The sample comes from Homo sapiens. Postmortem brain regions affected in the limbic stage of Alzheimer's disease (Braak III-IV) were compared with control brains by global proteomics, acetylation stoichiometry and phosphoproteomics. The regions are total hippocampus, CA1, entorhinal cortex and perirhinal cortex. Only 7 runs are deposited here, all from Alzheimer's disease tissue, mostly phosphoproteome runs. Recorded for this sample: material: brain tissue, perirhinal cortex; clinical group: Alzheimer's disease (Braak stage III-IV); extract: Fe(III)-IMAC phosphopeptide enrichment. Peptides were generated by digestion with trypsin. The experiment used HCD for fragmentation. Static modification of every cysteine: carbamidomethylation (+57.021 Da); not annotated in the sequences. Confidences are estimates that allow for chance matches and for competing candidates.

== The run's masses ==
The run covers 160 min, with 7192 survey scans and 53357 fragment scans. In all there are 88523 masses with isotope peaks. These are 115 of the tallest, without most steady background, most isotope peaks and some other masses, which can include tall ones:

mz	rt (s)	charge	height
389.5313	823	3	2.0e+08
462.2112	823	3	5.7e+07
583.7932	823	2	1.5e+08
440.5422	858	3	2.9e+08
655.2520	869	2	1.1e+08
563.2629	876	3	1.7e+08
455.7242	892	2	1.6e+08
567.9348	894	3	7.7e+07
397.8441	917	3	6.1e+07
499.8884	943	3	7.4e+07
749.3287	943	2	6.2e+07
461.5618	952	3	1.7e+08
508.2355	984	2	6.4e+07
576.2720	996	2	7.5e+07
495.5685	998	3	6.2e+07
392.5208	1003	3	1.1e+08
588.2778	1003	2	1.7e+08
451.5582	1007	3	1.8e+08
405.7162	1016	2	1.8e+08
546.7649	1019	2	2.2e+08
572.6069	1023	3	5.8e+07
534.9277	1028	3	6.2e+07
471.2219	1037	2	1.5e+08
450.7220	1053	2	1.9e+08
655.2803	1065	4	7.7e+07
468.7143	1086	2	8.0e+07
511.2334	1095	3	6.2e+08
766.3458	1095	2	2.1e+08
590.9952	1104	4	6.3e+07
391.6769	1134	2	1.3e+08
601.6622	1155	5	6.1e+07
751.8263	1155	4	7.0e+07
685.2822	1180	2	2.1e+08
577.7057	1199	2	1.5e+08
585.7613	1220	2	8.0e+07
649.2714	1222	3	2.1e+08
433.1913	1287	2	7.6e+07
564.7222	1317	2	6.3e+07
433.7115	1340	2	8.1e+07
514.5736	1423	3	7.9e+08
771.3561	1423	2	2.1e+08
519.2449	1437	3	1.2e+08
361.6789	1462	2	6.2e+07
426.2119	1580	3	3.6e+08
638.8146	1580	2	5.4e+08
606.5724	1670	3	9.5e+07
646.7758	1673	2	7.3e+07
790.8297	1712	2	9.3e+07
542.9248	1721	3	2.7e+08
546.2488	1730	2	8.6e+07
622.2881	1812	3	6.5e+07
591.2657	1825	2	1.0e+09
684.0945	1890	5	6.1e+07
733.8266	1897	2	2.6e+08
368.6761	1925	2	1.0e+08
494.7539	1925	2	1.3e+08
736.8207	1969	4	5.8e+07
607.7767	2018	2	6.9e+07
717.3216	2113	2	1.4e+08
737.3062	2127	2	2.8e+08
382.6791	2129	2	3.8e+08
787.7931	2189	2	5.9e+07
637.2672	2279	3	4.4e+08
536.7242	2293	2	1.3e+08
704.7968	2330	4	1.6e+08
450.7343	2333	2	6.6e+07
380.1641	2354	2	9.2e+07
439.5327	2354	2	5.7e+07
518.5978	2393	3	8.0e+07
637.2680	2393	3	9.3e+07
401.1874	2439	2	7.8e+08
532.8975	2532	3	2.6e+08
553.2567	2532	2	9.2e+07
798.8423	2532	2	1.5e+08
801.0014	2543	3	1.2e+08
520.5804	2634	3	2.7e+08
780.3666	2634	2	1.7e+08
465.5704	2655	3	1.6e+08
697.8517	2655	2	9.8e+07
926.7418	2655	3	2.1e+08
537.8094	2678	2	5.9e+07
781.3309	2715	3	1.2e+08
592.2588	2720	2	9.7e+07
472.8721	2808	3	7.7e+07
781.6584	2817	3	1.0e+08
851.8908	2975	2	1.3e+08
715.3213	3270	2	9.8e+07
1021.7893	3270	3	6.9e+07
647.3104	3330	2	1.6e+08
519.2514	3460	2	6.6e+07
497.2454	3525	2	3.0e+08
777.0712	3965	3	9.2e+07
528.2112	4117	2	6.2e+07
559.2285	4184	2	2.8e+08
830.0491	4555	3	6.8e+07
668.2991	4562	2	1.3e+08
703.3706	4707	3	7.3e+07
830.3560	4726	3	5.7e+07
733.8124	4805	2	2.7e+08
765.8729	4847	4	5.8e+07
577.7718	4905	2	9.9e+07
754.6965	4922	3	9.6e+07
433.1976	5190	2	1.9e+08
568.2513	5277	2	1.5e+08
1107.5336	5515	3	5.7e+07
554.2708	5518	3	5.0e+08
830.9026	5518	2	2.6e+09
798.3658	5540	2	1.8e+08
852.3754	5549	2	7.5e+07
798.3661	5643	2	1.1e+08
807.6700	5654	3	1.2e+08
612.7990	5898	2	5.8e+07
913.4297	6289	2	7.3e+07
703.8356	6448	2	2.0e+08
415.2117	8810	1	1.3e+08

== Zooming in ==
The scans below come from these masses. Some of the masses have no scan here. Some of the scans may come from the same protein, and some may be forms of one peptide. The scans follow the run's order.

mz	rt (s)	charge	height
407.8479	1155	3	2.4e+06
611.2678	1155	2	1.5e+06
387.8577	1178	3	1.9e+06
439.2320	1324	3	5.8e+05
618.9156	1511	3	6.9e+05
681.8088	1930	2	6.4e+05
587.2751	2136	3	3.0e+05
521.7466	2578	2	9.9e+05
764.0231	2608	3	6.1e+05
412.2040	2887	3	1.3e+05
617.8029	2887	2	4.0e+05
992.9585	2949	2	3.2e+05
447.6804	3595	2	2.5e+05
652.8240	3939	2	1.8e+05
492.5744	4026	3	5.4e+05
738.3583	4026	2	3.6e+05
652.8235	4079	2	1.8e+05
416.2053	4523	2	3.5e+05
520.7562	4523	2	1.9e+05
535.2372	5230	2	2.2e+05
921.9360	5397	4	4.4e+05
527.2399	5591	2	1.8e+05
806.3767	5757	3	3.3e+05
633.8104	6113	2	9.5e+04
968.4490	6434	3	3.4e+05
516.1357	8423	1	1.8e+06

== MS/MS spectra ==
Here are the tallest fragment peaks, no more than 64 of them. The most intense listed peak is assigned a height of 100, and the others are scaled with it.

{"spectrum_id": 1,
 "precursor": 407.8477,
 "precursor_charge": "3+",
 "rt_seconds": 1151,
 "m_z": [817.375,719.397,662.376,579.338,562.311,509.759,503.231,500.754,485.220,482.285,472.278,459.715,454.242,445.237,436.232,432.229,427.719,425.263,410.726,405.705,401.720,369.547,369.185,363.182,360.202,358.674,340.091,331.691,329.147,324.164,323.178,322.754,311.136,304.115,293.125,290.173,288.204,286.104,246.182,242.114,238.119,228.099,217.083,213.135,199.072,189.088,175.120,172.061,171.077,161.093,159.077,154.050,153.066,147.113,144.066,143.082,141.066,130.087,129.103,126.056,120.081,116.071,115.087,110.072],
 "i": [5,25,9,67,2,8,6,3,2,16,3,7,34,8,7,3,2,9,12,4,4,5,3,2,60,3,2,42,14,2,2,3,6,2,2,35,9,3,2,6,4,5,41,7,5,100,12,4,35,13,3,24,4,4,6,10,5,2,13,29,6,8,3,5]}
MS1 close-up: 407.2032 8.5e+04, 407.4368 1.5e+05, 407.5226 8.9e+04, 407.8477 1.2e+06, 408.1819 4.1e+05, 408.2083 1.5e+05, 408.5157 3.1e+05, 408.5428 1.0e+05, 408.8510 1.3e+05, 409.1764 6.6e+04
Fragment matches:
175.120: y1 +R
288.204: y2 +L
425.263: y3 +H
213.135: y3 2+
482.285: y4 +G
579.338: y5 +P
290.173: y5 2+
817.375: y7 +GT[+79.9663]
459.715: y8 2+ +T
503.231: y9 2+ +S
217.083: b2 +SE
304.115: b3 +S
562.311: y5-NH3
662.376: y6-H3PO4
331.691: y6-H3PO4 2+
719.397: y7-H3PO4
360.202: y7-H3PO4 2+
410.726: y8-H3PO4 2+
454.242: y9-H3PO4 2+
199.072: b2-H2O
286.104: b3-H2O
189.088: a2
141.066: TG-H2O internal
159.077: TG internal
340.091: TGT[+79.9663] internal
110.072: immonium H
Peptide: SESTGT[+79.9663]PGHLR
Probability: 0.99

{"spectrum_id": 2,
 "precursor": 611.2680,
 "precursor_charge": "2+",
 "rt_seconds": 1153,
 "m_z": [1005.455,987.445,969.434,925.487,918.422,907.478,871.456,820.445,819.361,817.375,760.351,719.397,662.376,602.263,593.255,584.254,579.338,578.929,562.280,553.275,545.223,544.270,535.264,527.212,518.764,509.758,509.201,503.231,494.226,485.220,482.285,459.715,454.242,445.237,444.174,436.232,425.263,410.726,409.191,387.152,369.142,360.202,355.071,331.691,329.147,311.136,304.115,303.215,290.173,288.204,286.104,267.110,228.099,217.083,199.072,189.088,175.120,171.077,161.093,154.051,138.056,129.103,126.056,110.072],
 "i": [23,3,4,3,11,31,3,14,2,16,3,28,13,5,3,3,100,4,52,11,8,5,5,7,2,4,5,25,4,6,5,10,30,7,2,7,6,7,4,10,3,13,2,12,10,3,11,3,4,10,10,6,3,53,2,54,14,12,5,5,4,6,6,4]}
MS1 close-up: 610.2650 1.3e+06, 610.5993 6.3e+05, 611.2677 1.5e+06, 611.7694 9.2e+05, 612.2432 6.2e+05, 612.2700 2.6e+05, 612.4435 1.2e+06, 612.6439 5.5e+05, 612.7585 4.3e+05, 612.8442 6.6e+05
The same neutral mass as scan 1, at another charge and at about the same time. The peaks in common include that scan's y2, y3, y4, y5, y5 2+, y7, y8 2+ and y9 2+.
Fragment matches:
175.120: y1 +R
288.204: y2 +L
425.263: y3 +H
482.285: y4 +G
579.338: y5 +P
290.173: y5 2+
760.351: y6 +T[+79.9663]
817.375: y7 +G
409.191: y7 2+
918.422: y8 +T
459.715: y8 2+
1005.455: y9 +S
503.231: y9 2+
217.083: b2 +SE
304.115: b3 +S
662.376: y6-H3PO4
331.691: y6-H3PO4 2+
719.397: y7-H3PO4
360.202: y7-H3PO4 2+
820.445: y8-H3PO4
410.726: y8-H3PO4 2+
907.478: y9-H3PO4
987.445: y9-H2O
454.242: y9-H3PO4 2+
494.226: y9-H2O 2+
518.764: y10-H3PO4 2+
199.072: b2-H2O
286.104: b3-H2O
387.152: b4-H2O
444.174: b5-H2O
545.223: b6-H3PO4
189.088: a2
562.280: parent-H3PO4 2+
602.263: parent-H2O 2+
110.072: immonium H
Peptide: SESTGT[+79.9663]PGHLR
Probability: 0.99

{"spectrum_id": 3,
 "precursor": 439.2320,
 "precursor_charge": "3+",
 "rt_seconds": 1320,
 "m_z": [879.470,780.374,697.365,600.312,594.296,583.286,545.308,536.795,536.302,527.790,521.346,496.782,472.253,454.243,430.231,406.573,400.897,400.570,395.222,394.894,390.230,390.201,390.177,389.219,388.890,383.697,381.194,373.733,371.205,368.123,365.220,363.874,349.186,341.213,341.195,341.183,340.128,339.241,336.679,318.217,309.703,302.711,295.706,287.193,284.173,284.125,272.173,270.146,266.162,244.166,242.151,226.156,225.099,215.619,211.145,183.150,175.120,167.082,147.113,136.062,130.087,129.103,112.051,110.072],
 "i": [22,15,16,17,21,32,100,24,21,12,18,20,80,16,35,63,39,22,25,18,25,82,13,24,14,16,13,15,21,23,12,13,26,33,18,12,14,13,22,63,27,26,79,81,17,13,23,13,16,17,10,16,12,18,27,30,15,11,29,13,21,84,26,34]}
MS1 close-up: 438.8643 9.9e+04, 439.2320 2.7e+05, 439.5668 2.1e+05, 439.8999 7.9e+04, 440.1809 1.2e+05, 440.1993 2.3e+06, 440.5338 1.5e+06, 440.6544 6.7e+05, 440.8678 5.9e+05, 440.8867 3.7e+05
Fragment matches:
147.113: y1 +K
284.173: y2 +H
371.205: y3 +S
472.253: y4 +T
600.312: y5 +Q
697.365: y6 +P
349.186: y6 2+
594.296: y10 2+
226.156: b2 +KP
339.241: b3 +L
129.103: y1-H2O
130.087: y1-NH3
266.162: y2-H2O
454.243: y4-H2O
583.286: y5-NH3
383.697: y7-H3PO4 2+
879.470: y8-H3PO4
496.782: y9-H3PO4 2+
545.308: y10-H3PO4 2+
521.346: b5-H3PO4
309.703: b6-H3PO4 2+
373.733: b7-H3PO4 2+
536.302: b10-H3PO4 2+
406.573: parent-H3PO4 3+
110.072: immonium H
Peptide: KPLIS[+79.9663]PQTSHK
Probability: 0.99

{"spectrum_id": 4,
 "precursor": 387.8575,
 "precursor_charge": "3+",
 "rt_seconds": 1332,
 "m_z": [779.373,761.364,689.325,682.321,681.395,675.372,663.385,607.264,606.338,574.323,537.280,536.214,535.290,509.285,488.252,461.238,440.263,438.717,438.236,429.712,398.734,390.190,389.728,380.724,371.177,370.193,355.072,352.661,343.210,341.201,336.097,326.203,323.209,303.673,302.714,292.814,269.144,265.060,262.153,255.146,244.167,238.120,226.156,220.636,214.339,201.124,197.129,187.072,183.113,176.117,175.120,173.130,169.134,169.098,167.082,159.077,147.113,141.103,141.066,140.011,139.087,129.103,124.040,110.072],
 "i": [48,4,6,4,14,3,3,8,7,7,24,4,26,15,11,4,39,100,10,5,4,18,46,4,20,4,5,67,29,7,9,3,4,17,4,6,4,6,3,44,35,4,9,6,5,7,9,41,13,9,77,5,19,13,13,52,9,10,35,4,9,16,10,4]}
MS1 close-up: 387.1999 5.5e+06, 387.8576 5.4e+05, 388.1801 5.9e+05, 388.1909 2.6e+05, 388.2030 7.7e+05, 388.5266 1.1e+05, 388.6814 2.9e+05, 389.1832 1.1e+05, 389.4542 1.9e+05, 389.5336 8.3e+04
Fragment matches:
147.113: y1 +K
244.167: y2 +P
682.321: y5 +KET[+79.9663]
779.373: y6 +P
390.190: y6 2+
438.717: y7 2+ +P
292.814: y7 3+
488.252: y8 2+ +V
187.072: b2 +GE
129.103: y1-H2O
226.156: y2-H2O
536.214: y4-H2O
681.395: y6-H3PO4
761.364: y6-H2O
341.201: y6-H3PO4 2+
389.728: y7-H3PO4 2+
429.712: y7-H2O 2+
159.077: a2
323.209: PPK internal
Peptide: GEVPPKET[+79.9663]PK
Probability: 0.99

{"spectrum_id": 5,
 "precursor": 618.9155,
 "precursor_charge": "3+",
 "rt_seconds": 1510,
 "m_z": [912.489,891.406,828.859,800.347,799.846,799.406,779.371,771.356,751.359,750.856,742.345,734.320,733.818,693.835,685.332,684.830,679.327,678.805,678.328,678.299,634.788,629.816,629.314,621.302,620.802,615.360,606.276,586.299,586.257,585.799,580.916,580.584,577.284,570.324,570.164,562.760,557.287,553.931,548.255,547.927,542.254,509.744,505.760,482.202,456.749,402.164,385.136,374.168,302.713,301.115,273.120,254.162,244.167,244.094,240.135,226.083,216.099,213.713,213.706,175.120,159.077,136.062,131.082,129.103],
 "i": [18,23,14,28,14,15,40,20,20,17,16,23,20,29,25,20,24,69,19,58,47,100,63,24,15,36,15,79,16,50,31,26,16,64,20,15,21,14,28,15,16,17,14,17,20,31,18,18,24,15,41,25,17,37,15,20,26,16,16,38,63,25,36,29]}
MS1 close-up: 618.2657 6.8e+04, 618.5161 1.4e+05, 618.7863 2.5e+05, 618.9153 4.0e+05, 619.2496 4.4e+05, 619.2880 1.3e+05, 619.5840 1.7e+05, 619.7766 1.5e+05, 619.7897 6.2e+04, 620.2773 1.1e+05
Fragment matches:
175.120: y1 +R
159.077: b2 +TG
273.120: b3 +N
402.164: b4 +E
615.360: y6-H3PO4
562.760: y10-H3PO4 2+
606.276: y11-H3PO4 2+
634.788: y12-H3PO4 2+
678.299: y13-H3PO4 2+
799.846: y15-H3PO4 2+
385.136: b4-NH3
131.082: a2
374.168: a4
586.257: parent-H3PO4 3+
301.115: GNE internal
678.805: y13-H3PO4 2+ isotope
800.347: y15-H3PO4 2+ isotope
Peptide: TGNESGSNLS[+79.9663]DSGS[+79.9663]VKR
Probability: 0.50
Alternatives: TGNESGSNLS[+79.9663]DS[+79.9663]GSVKR 0.40

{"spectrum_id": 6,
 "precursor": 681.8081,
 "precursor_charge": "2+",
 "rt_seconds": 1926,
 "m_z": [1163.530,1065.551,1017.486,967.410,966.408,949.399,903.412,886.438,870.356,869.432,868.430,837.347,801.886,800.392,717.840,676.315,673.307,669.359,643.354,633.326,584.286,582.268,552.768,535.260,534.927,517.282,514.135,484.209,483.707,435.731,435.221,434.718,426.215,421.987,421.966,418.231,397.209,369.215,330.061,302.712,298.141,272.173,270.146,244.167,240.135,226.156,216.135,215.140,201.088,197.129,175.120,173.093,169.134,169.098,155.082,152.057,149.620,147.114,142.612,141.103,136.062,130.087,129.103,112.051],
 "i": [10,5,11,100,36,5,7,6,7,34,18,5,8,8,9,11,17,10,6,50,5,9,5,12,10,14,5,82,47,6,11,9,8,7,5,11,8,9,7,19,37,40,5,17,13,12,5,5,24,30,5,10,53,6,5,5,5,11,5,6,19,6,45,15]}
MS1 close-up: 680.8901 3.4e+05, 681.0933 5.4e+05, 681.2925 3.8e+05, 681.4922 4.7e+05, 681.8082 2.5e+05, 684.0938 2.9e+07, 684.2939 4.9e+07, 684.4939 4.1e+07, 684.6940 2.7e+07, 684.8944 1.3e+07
Fragment matches:
175.120: y1 +R
272.173: y2 +P
966.408: y9
483.707: y9 2+
201.088: b2 +AE
298.141: b3 +P
397.209: b4 +V
868.430: y9-H3PO4
434.718: y9-H3PO4 2+
173.093: a2
270.146: a3
369.215: a4
Peptide: AEPVPGGQTSS[+79.9663]PR
Probability: 0.75
Alternatives: AEPVPGGQTS[+79.9663]SPR 0.10; none of these 0.15

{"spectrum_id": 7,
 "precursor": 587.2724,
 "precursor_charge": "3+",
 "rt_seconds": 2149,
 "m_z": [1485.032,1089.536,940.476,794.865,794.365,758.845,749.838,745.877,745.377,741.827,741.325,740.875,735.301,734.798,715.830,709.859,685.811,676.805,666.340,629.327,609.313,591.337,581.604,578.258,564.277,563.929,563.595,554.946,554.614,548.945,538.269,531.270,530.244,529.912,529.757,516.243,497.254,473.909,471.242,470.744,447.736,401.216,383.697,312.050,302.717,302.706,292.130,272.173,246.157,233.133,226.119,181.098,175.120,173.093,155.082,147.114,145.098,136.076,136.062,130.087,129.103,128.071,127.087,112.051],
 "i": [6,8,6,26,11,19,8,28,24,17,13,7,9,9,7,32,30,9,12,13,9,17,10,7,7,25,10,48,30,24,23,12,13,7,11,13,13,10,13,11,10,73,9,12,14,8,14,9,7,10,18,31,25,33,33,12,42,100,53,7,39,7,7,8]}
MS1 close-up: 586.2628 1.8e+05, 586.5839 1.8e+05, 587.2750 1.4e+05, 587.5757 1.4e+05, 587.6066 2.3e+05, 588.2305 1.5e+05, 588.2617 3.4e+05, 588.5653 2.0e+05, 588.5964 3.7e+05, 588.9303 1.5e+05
Fragment matches:
175.120: y1 +R
401.216: y3 +PE
516.243: y4 +D
629.327: y5 +L
383.697: y6 2+ +H
758.845: y13 2+
794.365: y14 2+ +A
529.912: y14 3+
563.595: y15 3+ +T
173.093: b2 +AT
666.340: y12-H3PO4 2+
709.859: y13-H3PO4 2+
749.838: y13-H2O 2+
745.377: y14-H3PO4 2+
155.082: b2-H2O
226.119: b3-H2O
145.098: a2
554.614: parent-H3PO4 3+
581.604: parent-NH3 3+
578.258: PDHLD internal
530.244: y14 3+ isotope
554.946: parent-H3PO4 3+ isotope
745.877: y14-H3PO4 2+ isotope
Peptide: ATASGKVS[+79.9663]PDHLDPER
Probability: 0.99

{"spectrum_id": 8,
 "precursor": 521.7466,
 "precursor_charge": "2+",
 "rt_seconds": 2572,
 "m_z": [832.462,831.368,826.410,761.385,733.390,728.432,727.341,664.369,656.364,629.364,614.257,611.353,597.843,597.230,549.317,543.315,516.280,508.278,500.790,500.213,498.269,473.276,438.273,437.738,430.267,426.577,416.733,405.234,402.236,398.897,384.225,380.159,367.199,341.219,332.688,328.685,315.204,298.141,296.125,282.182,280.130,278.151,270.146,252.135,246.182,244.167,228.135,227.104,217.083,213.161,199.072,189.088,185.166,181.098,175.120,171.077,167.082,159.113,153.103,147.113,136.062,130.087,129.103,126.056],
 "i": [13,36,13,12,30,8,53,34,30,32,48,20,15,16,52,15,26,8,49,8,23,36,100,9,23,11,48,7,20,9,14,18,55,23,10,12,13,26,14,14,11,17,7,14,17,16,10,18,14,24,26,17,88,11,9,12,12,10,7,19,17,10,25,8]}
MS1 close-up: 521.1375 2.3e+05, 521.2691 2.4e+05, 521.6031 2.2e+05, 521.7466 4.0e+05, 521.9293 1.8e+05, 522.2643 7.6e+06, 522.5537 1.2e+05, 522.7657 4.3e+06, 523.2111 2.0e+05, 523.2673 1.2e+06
Fragment matches:
147.113: y1 +K
246.182: y2 +V
500.213: y4 +SS[+79.9663]
614.257: y5 +N
727.341: y6 +L
826.410: y7 +V
217.083: b2 +ES
129.103: y1-H2O
130.087: y1-NH3
315.204: y3-H3PO4
402.236: y4-H3PO4
516.280: y5-H3PO4
597.230: y5-NH3
629.364: y6-H3PO4
728.432: y7-H3PO4
199.072: b2-H2O
298.141: b3-H2O
189.088: a2
Peptide: ESVLNSS[+79.9663]VK
Probability: 0.90
Alternatives: ESVLNS[+79.9663]SVK 0.10

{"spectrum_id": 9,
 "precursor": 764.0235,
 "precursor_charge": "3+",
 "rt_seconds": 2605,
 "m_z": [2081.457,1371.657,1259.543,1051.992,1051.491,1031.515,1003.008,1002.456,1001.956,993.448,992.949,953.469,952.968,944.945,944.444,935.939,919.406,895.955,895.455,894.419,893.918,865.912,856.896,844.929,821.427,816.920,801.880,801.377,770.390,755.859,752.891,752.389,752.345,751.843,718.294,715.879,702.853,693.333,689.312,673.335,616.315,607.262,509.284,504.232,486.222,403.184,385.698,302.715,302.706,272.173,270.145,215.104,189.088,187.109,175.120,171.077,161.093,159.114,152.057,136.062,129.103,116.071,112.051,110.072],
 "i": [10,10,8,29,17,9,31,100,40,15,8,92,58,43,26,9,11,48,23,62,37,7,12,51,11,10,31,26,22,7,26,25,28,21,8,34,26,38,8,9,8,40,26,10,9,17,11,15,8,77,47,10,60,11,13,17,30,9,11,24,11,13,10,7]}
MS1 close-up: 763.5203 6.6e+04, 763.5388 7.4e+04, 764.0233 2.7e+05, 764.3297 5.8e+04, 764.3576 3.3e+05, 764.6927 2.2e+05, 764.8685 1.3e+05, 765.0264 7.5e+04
Fragment matches:
175.120: y1 +R
272.173: y2 +P
607.262: y5 +PAS[+79.9663]
919.406: y8 +PSQ
1259.543: y11 +PEN
751.843: y13 2+ +SR
801.377: y14 2+ +V
893.918: y16 2+ +GQ
944.444: y17 2+ +T
1001.956: y18 2+ +D
1051.491: y19 2+ +V
189.088: b2 +TS
403.184: b4 +VD
504.232: b5 +T
689.312: b7 +GQ
1031.515: b10 +VSR
1371.657: b13 +PEN
509.284: y5-H3PO4
718.294: y6-NH3
821.427: y8-H3PO4
702.853: y13-H3PO4 2+
752.389: y14-H3PO4 2+
856.896: y15-NH3 2+
844.929: y16-H3PO4 2+
895.455: y17-H3PO4 2+
952.968: y18-H3PO4 2+
992.949: y18-H2O 2+
993.448: y18-NH3 2+
171.077: b2-H2O
270.145: b3-H2O
486.222: b5-H2O
161.093: a2
159.114: SV-CO internal
187.109: SV internal
215.104: VD internal
752.345: y13 2+ isotope
752.891: y14-H3PO4 2+ isotope
801.880: y14 2+ isotope
894.419: y16 2+ isotope
895.955: y17-H3PO4 2+ isotope
944.945: y17 2+ isotope
953.469: y18-H3PO4 2+ isotope
1051.992: y19 2+ isotope
Peptide: TSVDTGQVSRPENPSQPAS[+79.9663]PR
Probability: 0.99

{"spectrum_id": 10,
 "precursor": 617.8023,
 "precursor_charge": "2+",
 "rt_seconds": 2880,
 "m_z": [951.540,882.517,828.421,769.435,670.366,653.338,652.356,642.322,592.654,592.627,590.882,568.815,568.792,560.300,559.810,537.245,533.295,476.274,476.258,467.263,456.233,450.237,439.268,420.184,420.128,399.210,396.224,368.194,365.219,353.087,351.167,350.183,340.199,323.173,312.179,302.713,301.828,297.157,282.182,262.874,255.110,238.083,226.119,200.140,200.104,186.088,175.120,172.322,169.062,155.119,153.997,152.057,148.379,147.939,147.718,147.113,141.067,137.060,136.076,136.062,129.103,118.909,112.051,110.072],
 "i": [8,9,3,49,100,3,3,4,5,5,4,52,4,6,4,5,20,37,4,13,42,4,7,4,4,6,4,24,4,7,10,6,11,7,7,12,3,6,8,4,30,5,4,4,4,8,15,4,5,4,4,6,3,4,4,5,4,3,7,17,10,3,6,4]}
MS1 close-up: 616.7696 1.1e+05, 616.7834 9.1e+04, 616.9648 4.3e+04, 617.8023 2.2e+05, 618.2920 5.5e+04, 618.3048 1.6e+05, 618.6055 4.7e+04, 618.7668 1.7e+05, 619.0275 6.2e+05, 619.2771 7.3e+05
Fragment matches:
175.120: y1 +R
312.179: y2 +H
399.210: y3 +S
456.233: y4 +G
670.366: y6 +TL
769.435: y7 +V
882.517: y8 +L
186.088: b2 +AN
353.087: b3 +S[+79.9663]
652.356: y6-H2O
653.338: y6-NH3
951.540: y9-H3PO4
476.274: y9-H3PO4 2+
533.295: y10-H3PO4 2+
169.062: b2-NH3
255.110: b3-H3PO4
368.194: b4-H3PO4
467.263: b5-H3PO4
568.815: parent-H3PO4 2+
110.072: immonium H
Peptide: ANS[+79.9663]LVTLGSHR
Probability: 0.99

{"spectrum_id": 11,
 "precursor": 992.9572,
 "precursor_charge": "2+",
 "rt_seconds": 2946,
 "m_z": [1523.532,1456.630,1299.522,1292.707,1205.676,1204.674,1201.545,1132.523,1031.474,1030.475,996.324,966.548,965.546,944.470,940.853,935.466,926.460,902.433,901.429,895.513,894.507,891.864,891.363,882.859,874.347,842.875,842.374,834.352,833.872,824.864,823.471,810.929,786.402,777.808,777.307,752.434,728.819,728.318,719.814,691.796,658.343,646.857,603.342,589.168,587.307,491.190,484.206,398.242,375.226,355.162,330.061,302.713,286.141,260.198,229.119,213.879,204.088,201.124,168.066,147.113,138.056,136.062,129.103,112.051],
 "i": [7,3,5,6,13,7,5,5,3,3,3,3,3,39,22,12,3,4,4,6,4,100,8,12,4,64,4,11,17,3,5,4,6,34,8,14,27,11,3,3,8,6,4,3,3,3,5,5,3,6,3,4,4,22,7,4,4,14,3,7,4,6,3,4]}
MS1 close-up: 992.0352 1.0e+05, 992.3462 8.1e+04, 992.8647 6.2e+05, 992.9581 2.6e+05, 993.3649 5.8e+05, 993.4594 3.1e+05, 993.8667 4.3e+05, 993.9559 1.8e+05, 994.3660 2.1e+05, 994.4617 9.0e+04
Fragment matches:
147.113: y1 +K
398.242: y4 +PGP
752.434: y7 +PEK
823.471: y8 +A
894.507: y9 +A
965.546: y10 +A
1204.674: y13 +PAA
842.875: b18 2+
129.103: y1-H2O
834.352: b18-NH3 2+
966.548: y10 isotope
Peptide: [-17.0265]-QSSGPSSS[+79.9663]PAAAAAPEKPGPK
Probability: 0.30
Alternatives: [-17.0265]-QSSGPS[+79.9663]SSPAAAAAPEKPGPK 0.20; [-17.0265]-QSS[+79.9663]GPSSSPAAAAAPEKPGPK 0.20; [-17.0265]-QS[+79.9663]SGPSSSPAAAAAPEKPGPK 0.10; none of these 0.20

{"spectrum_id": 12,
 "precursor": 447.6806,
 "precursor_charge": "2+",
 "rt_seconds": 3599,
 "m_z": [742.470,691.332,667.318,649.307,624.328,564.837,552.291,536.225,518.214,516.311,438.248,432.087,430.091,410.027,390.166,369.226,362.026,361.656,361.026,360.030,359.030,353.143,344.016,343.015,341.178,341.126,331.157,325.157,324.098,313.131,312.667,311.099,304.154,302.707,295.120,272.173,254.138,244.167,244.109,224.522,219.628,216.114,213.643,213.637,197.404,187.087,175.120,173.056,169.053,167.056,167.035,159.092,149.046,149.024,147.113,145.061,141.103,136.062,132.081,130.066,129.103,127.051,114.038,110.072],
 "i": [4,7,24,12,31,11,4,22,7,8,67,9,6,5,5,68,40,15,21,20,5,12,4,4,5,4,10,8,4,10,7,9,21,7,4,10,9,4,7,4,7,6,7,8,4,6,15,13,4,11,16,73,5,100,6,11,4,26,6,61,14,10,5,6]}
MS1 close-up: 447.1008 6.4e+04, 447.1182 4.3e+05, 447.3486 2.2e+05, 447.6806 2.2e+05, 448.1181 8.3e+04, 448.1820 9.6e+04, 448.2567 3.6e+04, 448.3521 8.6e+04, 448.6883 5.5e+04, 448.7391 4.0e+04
Fragment matches:
175.120: y1 +R
272.173: y2 +P
369.226: y3 +P
536.225: y4 +S[+79.9663]
361.656: y5 2+ +W
390.166: y6 2+ +G
173.056: b2 +DG
438.248: y4-H3PO4
518.214: y4-H2O
219.628: y4-H3PO4 2+
624.328: y5-H3PO4
312.667: y5-H3PO4 2+
353.143: y5-NH3 2+
341.178: y6-H3PO4 2+
341.126: b3-H2O
145.061: a2
159.092: immonium W
Peptide: DGWS[+79.9663]PPR
Probability: 0.99

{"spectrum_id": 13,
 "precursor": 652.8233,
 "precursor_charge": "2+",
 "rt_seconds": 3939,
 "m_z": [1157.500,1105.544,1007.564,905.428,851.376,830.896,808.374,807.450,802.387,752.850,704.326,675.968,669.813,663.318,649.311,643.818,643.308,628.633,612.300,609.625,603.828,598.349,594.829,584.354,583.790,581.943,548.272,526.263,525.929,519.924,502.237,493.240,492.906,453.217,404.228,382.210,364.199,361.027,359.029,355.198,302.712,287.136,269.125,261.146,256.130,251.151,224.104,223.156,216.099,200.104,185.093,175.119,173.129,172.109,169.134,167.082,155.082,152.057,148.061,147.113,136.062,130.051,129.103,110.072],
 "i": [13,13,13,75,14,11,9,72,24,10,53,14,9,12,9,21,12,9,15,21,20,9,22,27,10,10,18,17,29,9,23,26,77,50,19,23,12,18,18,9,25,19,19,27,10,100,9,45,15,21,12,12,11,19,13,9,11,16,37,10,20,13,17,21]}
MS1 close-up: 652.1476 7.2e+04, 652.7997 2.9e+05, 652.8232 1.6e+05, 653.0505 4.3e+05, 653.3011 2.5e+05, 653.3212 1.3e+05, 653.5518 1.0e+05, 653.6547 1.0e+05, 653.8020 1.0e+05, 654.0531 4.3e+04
Fragment matches:
175.119: y1 +R
584.354: y5
808.374: y7 +GS[+79.9663]
905.428: y8 +P
453.217: y8 2+
1105.544: y10 +SL
200.104: b2 +QA
287.136: b3 +S
807.450: y8-H3PO4
404.228: y8-H3PO4 2+
1007.564: y10-H3PO4
269.125: b3-H2O
382.210: b4-H2O
172.109: a2
643.818: parent-H2O 2+
355.198: SLPG internal
Peptide: QASLPGS[+79.9663]PQALR
Probability: 0.99

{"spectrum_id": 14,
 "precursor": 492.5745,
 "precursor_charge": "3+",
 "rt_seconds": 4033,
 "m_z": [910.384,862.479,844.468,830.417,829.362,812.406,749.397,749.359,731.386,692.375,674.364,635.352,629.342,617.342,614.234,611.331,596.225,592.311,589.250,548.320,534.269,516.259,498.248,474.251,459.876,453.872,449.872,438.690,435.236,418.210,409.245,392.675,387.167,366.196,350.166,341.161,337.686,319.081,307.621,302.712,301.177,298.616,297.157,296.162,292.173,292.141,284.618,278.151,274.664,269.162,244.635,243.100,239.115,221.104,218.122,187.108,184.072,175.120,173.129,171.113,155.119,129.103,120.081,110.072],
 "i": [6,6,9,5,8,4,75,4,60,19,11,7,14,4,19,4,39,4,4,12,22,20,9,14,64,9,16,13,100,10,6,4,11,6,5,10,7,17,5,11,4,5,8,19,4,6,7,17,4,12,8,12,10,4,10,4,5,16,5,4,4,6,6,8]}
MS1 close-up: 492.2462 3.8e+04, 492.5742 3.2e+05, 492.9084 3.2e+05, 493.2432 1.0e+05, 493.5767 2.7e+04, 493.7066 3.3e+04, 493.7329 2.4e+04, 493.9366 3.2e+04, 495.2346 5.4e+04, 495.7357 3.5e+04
Fragment matches:
175.120: y1 +R
435.236: y3 +PY
218.122: y3 2+
548.320: y4 +L
274.664: y4 2+
635.352: y5 +S
692.375: y6 +G
749.397: y7 +G
862.479: y8 +I
319.081: b2 +HT[+79.9663]
614.234: b5 +PPT
307.621: b5 2+
392.675: b7 2+ +IG
418.210: y3-NH3
617.342: y5-H2O
674.364: y6-H2O
337.686: y6-H2O 2+
731.386: y7-H2O
366.196: y7-H2O 2+
844.468: y8-H2O
221.104: b2-H3PO4
516.259: b5-H3PO4
596.225: b5-H2O
298.616: b5-H2O 2+
629.342: b6-H3PO4
830.417: b9-H3PO4
910.384: b9-H2O
171.113: IG internal
278.151: PPT-H2O internal
296.162: PPT internal
409.245: PPTI internal
110.072: immonium H
Peptide: HT[+79.9663]PPTIGGSLPYR
Probability: 0.98

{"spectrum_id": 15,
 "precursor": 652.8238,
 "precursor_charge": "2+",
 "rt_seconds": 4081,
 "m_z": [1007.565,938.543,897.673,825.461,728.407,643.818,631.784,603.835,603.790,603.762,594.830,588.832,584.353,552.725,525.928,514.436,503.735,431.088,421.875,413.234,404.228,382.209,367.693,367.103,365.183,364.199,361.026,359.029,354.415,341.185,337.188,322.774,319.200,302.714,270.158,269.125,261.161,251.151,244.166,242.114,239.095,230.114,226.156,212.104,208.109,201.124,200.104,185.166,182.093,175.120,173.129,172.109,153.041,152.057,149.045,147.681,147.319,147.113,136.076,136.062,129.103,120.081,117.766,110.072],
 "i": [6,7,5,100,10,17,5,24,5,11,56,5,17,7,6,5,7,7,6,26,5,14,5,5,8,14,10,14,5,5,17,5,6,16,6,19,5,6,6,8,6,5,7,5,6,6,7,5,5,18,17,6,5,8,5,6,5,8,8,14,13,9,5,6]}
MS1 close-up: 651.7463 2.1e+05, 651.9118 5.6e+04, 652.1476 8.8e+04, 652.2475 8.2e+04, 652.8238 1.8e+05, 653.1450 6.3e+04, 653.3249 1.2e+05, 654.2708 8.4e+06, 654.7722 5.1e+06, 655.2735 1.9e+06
The same precursor as scan 13, but 2 min later. A modification may sit on another residue here, which would move the fragments between the two sites. The peaks in common include that scan's b2, y1 and y5.
Fragment matches:
175.120: y1 +R
584.353: y5
728.407: y7 +GS
825.461: y8 +P
413.234: y8 2+
938.543: y9 +L
200.104: b2 +QA
367.103: b3 +S[+79.9663]
404.228: y8-H2O 2+
1007.565: y10-H3PO4
182.093: b2-H2O
269.125: b3-H3PO4
382.209: b4-H3PO4
172.109: a2
603.835: parent-H3PO4 2+
643.818: parent-H2O 2+
242.114: PGS internal
Peptide: QAS[+79.9663]LPGSPQALR
Probability: 0.99

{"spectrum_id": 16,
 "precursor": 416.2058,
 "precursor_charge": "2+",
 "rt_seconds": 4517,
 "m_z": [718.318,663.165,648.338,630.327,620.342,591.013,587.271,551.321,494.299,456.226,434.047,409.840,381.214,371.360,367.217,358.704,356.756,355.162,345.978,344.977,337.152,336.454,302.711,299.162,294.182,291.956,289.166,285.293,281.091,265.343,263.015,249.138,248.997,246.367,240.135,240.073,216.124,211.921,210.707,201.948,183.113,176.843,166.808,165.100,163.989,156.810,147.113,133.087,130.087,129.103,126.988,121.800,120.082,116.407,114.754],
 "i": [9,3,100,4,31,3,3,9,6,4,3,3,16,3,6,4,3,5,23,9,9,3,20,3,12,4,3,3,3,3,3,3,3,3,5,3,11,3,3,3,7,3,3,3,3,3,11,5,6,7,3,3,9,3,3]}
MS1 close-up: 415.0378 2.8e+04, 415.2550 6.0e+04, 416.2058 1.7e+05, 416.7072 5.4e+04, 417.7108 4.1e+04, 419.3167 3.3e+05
Fragment matches:
147.113: y1 +K
294.182: y2 +F
381.214: y3 +S
494.299: y4 +L
551.321: y5 +G
718.318: y6 +S[+79.9663]
281.091: b2 +LS[+79.9663]
129.103: y1-H2O
130.087: y1-NH3
620.342: y6-H3PO4
183.113: b2-H3PO4
240.135: b3-H3PO4
367.217: parent-H3PO4 2+
120.082: immonium F
Peptide: LS[+79.9663]GLSFK
Probability: 0.99

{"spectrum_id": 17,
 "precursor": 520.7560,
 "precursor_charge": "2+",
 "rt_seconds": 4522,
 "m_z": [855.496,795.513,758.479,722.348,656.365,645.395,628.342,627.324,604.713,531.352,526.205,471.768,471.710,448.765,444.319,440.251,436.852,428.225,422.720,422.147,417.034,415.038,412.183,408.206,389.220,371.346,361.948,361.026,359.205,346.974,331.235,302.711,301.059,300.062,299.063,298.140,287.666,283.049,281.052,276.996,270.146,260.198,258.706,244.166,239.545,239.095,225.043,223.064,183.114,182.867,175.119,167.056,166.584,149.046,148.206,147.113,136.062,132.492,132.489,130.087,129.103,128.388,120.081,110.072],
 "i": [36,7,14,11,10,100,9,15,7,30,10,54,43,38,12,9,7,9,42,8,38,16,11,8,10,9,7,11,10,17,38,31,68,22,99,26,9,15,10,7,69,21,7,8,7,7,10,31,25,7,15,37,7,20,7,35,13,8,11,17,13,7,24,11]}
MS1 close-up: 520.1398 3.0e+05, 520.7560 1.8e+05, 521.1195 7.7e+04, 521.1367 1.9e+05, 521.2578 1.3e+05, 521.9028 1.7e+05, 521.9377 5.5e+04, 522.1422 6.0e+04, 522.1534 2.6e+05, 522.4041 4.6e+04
Fragment matches:
147.113: y1 +K
260.198: y2 +L
331.235: y3 +A
444.319: y4 +I
531.352: y5 +S
645.395: y6 +N
758.479: y7 +L
129.103: y1-H2O
130.087: y1-NH3
298.140: b3-H3PO4
412.183: b4-H3PO4
471.768: parent-H3PO4 2+
Peptide: DS[+79.9663]LNSIALK
Probability: 0.99

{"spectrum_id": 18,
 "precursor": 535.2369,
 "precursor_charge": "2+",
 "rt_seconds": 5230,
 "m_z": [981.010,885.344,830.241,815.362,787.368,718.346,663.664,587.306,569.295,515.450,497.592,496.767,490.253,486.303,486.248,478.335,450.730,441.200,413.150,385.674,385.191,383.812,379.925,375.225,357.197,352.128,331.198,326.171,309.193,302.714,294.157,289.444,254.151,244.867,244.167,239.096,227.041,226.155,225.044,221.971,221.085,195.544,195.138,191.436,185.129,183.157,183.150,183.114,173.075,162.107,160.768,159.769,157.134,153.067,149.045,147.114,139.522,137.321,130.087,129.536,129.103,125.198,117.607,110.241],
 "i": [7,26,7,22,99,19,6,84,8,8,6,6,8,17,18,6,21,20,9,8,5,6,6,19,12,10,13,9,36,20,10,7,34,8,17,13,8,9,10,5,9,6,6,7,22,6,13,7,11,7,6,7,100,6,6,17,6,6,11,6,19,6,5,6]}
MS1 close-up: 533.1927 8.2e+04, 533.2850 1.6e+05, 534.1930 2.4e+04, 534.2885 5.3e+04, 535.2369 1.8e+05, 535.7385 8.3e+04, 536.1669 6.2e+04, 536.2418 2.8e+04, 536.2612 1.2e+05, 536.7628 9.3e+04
Fragment matches:
147.114: y1 +K
375.225: y3 +LD
490.253: y4 +D
587.306: y5 +P
294.157: y5 2+
718.346: y6 +M
885.344: y7 +S[+79.9663]
185.129: b2 +AL
352.128: b3 +S[+79.9663]
129.103: y1-H2O
130.087: y1-NH3
569.295: y5-H2O
787.368: y7-H3PO4
450.730: y8-H3PO4 2+
254.151: b3-H3PO4
385.191: b4-H3PO4
157.134: a2
486.248: parent-H3PO4 2+
326.171: PDL internal
441.200: PDLD internal
Peptide: ALS[+79.9663]MPDLDK
Probability: 0.99

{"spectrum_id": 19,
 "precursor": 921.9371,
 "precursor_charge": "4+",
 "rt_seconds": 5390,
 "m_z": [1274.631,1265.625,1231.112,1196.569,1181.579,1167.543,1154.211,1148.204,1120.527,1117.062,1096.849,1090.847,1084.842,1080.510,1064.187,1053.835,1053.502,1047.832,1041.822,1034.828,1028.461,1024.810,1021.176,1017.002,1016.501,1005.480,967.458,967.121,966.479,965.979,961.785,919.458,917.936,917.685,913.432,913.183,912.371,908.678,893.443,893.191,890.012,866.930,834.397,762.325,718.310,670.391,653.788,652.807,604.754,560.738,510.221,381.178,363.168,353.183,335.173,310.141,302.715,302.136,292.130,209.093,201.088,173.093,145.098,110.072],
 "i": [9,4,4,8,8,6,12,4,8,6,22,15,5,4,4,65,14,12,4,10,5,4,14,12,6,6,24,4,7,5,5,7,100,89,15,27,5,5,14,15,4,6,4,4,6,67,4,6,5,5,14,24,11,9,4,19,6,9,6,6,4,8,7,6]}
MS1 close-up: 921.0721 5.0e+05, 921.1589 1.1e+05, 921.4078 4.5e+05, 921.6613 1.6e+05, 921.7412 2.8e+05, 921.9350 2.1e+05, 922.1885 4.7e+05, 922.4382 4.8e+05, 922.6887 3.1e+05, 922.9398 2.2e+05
Fragment matches:
670.391: y6
1080.510: y10
1167.543: y11 +S
652.807: y12 2+ +H
965.979: y18 2+
1016.501: y19 2+ +T
1005.480: y29 3+
1053.502: y31 3+ +GS
1265.625: y24-NH3 2+
209.093: b2-NH3
310.141: b3-NH3
381.178: b4-NH3
510.221: b5-NH3
912.371: b10-H2O
560.738: b12-H2O 2+
653.788: b14-H2O 2+
718.310: b15-H2O 2+
762.325: b16-NH3 2+
917.685: parent-NH3 4+
302.136: TAE internal
110.072: immonium H
917.936: parent-NH3 4+ isotope
966.479: y18 2+ isotope
1017.002: y19 2+ isotope
Peptide: QPTAEGSGSDAHSVESLTAQNLSLHSGTAT[+79.9663]PPLTSR
Probability: 0.50
Alternatives: QPTAEGSGSDAHSVESLTAQNLSLHSGT[+79.9663]ATPPLTSR 0.10; none of these 0.40

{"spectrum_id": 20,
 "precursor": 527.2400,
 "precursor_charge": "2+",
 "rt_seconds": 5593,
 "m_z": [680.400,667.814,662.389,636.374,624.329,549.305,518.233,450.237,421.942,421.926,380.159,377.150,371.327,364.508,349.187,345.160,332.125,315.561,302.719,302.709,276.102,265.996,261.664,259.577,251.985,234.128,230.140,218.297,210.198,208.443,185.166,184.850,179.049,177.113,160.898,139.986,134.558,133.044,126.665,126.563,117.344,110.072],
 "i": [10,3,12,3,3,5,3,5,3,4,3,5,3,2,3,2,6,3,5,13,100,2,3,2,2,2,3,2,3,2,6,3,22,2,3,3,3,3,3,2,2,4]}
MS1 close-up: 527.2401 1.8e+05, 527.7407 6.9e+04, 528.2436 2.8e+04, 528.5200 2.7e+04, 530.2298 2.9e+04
Fragment matches:
179.049: y1 +C
276.102: y2 +P
377.150: y3 +T
380.159: b3 +LVS[+79.9663]
680.400: b7-H3PO4
185.166: a2
518.233: parent-H2O 2+
133.044: immonium C(cam)
Peptide: LVS[+79.9663]PSLTPC
Probability: 0.90
Alternatives: LVSPS[+79.9663]LTPC 0.05

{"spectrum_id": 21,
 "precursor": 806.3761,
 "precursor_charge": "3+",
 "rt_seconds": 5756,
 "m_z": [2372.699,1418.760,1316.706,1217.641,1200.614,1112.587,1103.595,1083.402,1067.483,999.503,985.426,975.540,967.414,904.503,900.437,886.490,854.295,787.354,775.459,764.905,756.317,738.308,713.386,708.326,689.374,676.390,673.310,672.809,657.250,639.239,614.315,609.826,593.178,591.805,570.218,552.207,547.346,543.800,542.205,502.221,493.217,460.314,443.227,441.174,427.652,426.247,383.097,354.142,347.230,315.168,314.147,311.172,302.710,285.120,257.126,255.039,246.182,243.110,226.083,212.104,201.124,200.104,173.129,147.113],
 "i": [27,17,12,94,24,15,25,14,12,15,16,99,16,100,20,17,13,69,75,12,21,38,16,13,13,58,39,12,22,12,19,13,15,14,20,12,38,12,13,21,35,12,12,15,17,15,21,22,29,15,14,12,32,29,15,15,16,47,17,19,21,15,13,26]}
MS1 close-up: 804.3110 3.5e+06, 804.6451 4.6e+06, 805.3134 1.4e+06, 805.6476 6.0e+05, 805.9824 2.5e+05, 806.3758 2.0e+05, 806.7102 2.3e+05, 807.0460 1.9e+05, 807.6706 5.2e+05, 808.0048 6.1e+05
Fragment matches:
147.113: y1 +K
246.182: y2 +V
347.230: y3 +T
460.314: y4 +L
547.346: y5 +S
676.390: y6 +E
775.459: y7 +V
904.503: y8 +E
975.540: y9 +A
1103.595: y10 +Q
1217.641: y11 +N
1316.706: y12 +V
255.039: b2 +SS[+79.9663]
383.097: b4 +GA
886.490: y8-H2O
1200.614: y11-NH3
764.905: y14-NH3 2+
285.120: b4-H3PO4
854.295: b9-H2O
1083.402: b11-H2O
173.129: TV-CO internal
200.104: QA internal
201.124: TV internal
243.110: NQ internal
314.147: NQA internal
315.168: SVQ internal
443.227: QTVN internal
Peptide: SS[+79.9663]GASSESVQTVNQAEVESLTVK
Probability: 0.75
Alternatives: S[+79.9663]SGASSESVQTVNQAEVESLTVK 0.20

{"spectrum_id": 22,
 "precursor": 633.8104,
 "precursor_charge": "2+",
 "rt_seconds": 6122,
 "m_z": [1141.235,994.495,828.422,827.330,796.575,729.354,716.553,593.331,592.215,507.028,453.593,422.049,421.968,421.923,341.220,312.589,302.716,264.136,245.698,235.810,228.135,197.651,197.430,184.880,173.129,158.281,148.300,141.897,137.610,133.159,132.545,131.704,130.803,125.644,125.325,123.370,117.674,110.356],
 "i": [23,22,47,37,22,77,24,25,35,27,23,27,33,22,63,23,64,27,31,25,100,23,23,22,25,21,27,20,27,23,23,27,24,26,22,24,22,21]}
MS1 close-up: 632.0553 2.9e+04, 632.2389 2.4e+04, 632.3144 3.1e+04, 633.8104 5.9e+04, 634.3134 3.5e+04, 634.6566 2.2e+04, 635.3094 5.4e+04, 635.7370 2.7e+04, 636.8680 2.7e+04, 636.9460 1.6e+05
Fragment matches:
827.330: y7
228.135: b2 +LN
341.220: b3 +L
729.354: y7-H3PO4
828.422: y8-H3PO4
Peptide: LNLVDLAGS[+79.9663]ER
Probability: 0.85
Alternatives: INLVDLAGS[+79.9663]ER 0.05

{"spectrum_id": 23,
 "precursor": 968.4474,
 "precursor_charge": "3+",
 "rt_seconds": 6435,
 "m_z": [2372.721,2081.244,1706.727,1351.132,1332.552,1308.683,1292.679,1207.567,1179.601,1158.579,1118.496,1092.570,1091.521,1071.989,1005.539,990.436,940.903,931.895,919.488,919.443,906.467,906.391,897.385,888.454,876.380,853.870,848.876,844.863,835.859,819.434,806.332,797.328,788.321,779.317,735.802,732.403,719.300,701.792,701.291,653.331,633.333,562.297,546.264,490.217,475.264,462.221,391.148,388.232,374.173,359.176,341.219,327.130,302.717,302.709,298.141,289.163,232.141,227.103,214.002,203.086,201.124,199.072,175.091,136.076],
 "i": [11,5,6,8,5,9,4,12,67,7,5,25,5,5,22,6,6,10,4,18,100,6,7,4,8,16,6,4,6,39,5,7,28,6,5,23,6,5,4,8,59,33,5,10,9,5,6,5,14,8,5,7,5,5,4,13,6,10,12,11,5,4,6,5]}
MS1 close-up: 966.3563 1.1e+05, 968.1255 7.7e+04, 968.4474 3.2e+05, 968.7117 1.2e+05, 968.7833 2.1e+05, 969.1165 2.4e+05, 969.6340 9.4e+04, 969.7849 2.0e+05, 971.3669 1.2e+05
Fragment matches:
232.141: y2 +GR
289.163: y3 +G
388.232: y4 +V
475.264: y5 +S
562.297: y6 +S
633.333: y7 +A
732.403: y8 +V
819.434: y9 +S
906.467: y10 +S
1005.539: y11 +V
1092.570: y12 +S
1179.601: y13 +S
1292.679: y14 +I
1071.989: y22 2+
1207.567: y25 2+ +SAL
1351.132: y28 2+ +MGV
203.086: b2 +MA
391.148: b4 +MG
490.217: b5 +V
719.300: b14 2+
806.332: b16 2+ +SS
906.391: b18 2+ +IS
888.454: y10-H2O
1158.579: y25-H3PO4 2+
1332.552: b13-H2O
797.328: b16-H2O 2+
1706.727: b17-H2O
853.870: b17-H2O 2+
897.385: b18-H2O 2+
940.903: b19-H2O 2+
990.436: b20-H2O 2+
175.091: a2
462.221: a5
201.124: SI internal
359.176: AMGV internal
Peptide: MAMGVSALTHS[+79.9663]PSSSSISSVSSVASSVGGR
Probability: 0.75
Alternatives: MAMGVSALT[+79.9663]HSPSSSSISSVSSVASSVGGR 0.10; MAMGVSALTHSPS[+79.9663]SSSISSVSSVASSVGGR 0.05

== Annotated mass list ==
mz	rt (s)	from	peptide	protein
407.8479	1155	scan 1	SESTGT[+79.9663]PGHLR	OXR1
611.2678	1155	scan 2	SESTGT[+79.9663]PGHLR	OXR1
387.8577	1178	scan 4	GEVPPKET[+79.9663]PK	MARCKSL1
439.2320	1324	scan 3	KPLIS[+79.9663]PQTSHK	PDZD2
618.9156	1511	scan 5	TGNESGSNLS[+79.9663]DSGS[+79.9663]VKR (site uncertain)	CLIP2
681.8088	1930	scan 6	AEPVPGGQTSS[+79.9663]PR (site uncertain)	PDZD2
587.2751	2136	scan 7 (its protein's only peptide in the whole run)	ATASGKVS[+79.9663]PDHLDPER	ZFYVE26 (rests on one peptide)
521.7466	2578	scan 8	ESVLNSS[+79.9663]VK (site uncertain)	CLIP2
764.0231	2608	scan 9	TSVDTGQVSRPENPSQPAS[+79.9663]PR	PDZD2
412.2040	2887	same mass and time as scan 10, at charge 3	ANS[+79.9663]LVTLGSHR	PDZD2
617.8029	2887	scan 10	ANS[+79.9663]LVTLGSHR	PDZD2
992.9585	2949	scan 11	[-17.0265]-QSSGPSSS[+79.9663]PAAAAAPEKPGPK (site uncertain)	CLIP2
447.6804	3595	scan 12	DGWS[+79.9663]PPR	PDZD2
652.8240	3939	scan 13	QASLPGS[+79.9663]PQALR	PDZD2
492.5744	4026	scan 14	HT[+79.9663]PPTIGGSLPYR	ABI2
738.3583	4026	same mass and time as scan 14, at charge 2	HT[+79.9663]PPTIGGSLPYR	ABI2
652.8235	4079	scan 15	QAS[+79.9663]LPGSPQALR	PDZD2
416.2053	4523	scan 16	LS[+79.9663]GLSFK	MARCKSL1
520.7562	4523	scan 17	DS[+79.9663]LNSIALK	OXR1
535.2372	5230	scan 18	ALS[+79.9663]MPDLDK	PDZD2
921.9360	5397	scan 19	QPTAEGSGSDAHSVESLTAQNLSLHSGTAT[+79.9663]PPLTSR (only a guess)	CLIP2, if the peptide is right
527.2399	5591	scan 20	LVS[+79.9663]PSLTPC (site uncertain)	PDZD2
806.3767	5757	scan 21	SS[+79.9663]GASSESVQTVNQAEVESLTVK (site uncertain)	OXR1
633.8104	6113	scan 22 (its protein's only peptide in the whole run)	LNLVDLAGS[+79.9663]ER	KIF3B (or a close relative) (rests on one peptide)
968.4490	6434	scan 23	MAMGVSALTHS[+79.9663]PSSSSISSVSSVASSVGGR (site uncertain)	CLIP2
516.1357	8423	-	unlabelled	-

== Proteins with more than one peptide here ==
- Scans 1, 2, 17 and 21: 3 peptides of Oxidation resistance protein 1 (OXR1, Q8N573). These scans cover residues 107-115 and 363-396 of its 874 residues.
- Scans 3, 6, 9, 10, 12, 13, 15, 18 and 20: 8 peptides of PDZ domain-containing protein 2 (PDZD2, O15018). These scans cover residues 673-681, 918-928, 942-953, 1252-1272, 1472-1484, 1575-1581, 1915-1925 and 2487-2495 of its 2839 residues.
- Scans 4 and 16: 2 peptides of MARCKS-related protein (MARCKSL1, P49006). These scans cover residues 78-87 and 100-106 of its 195 residues.
- Scans 5, 8, 11 and 23: 4 peptides of CAP-Gly domain-containing linker protein 2 (CLIP2, Q9UDT6). These scans cover residues 47-67, 189-214 and 304-333 of its 1046 residues. Scan 19 may belong here too.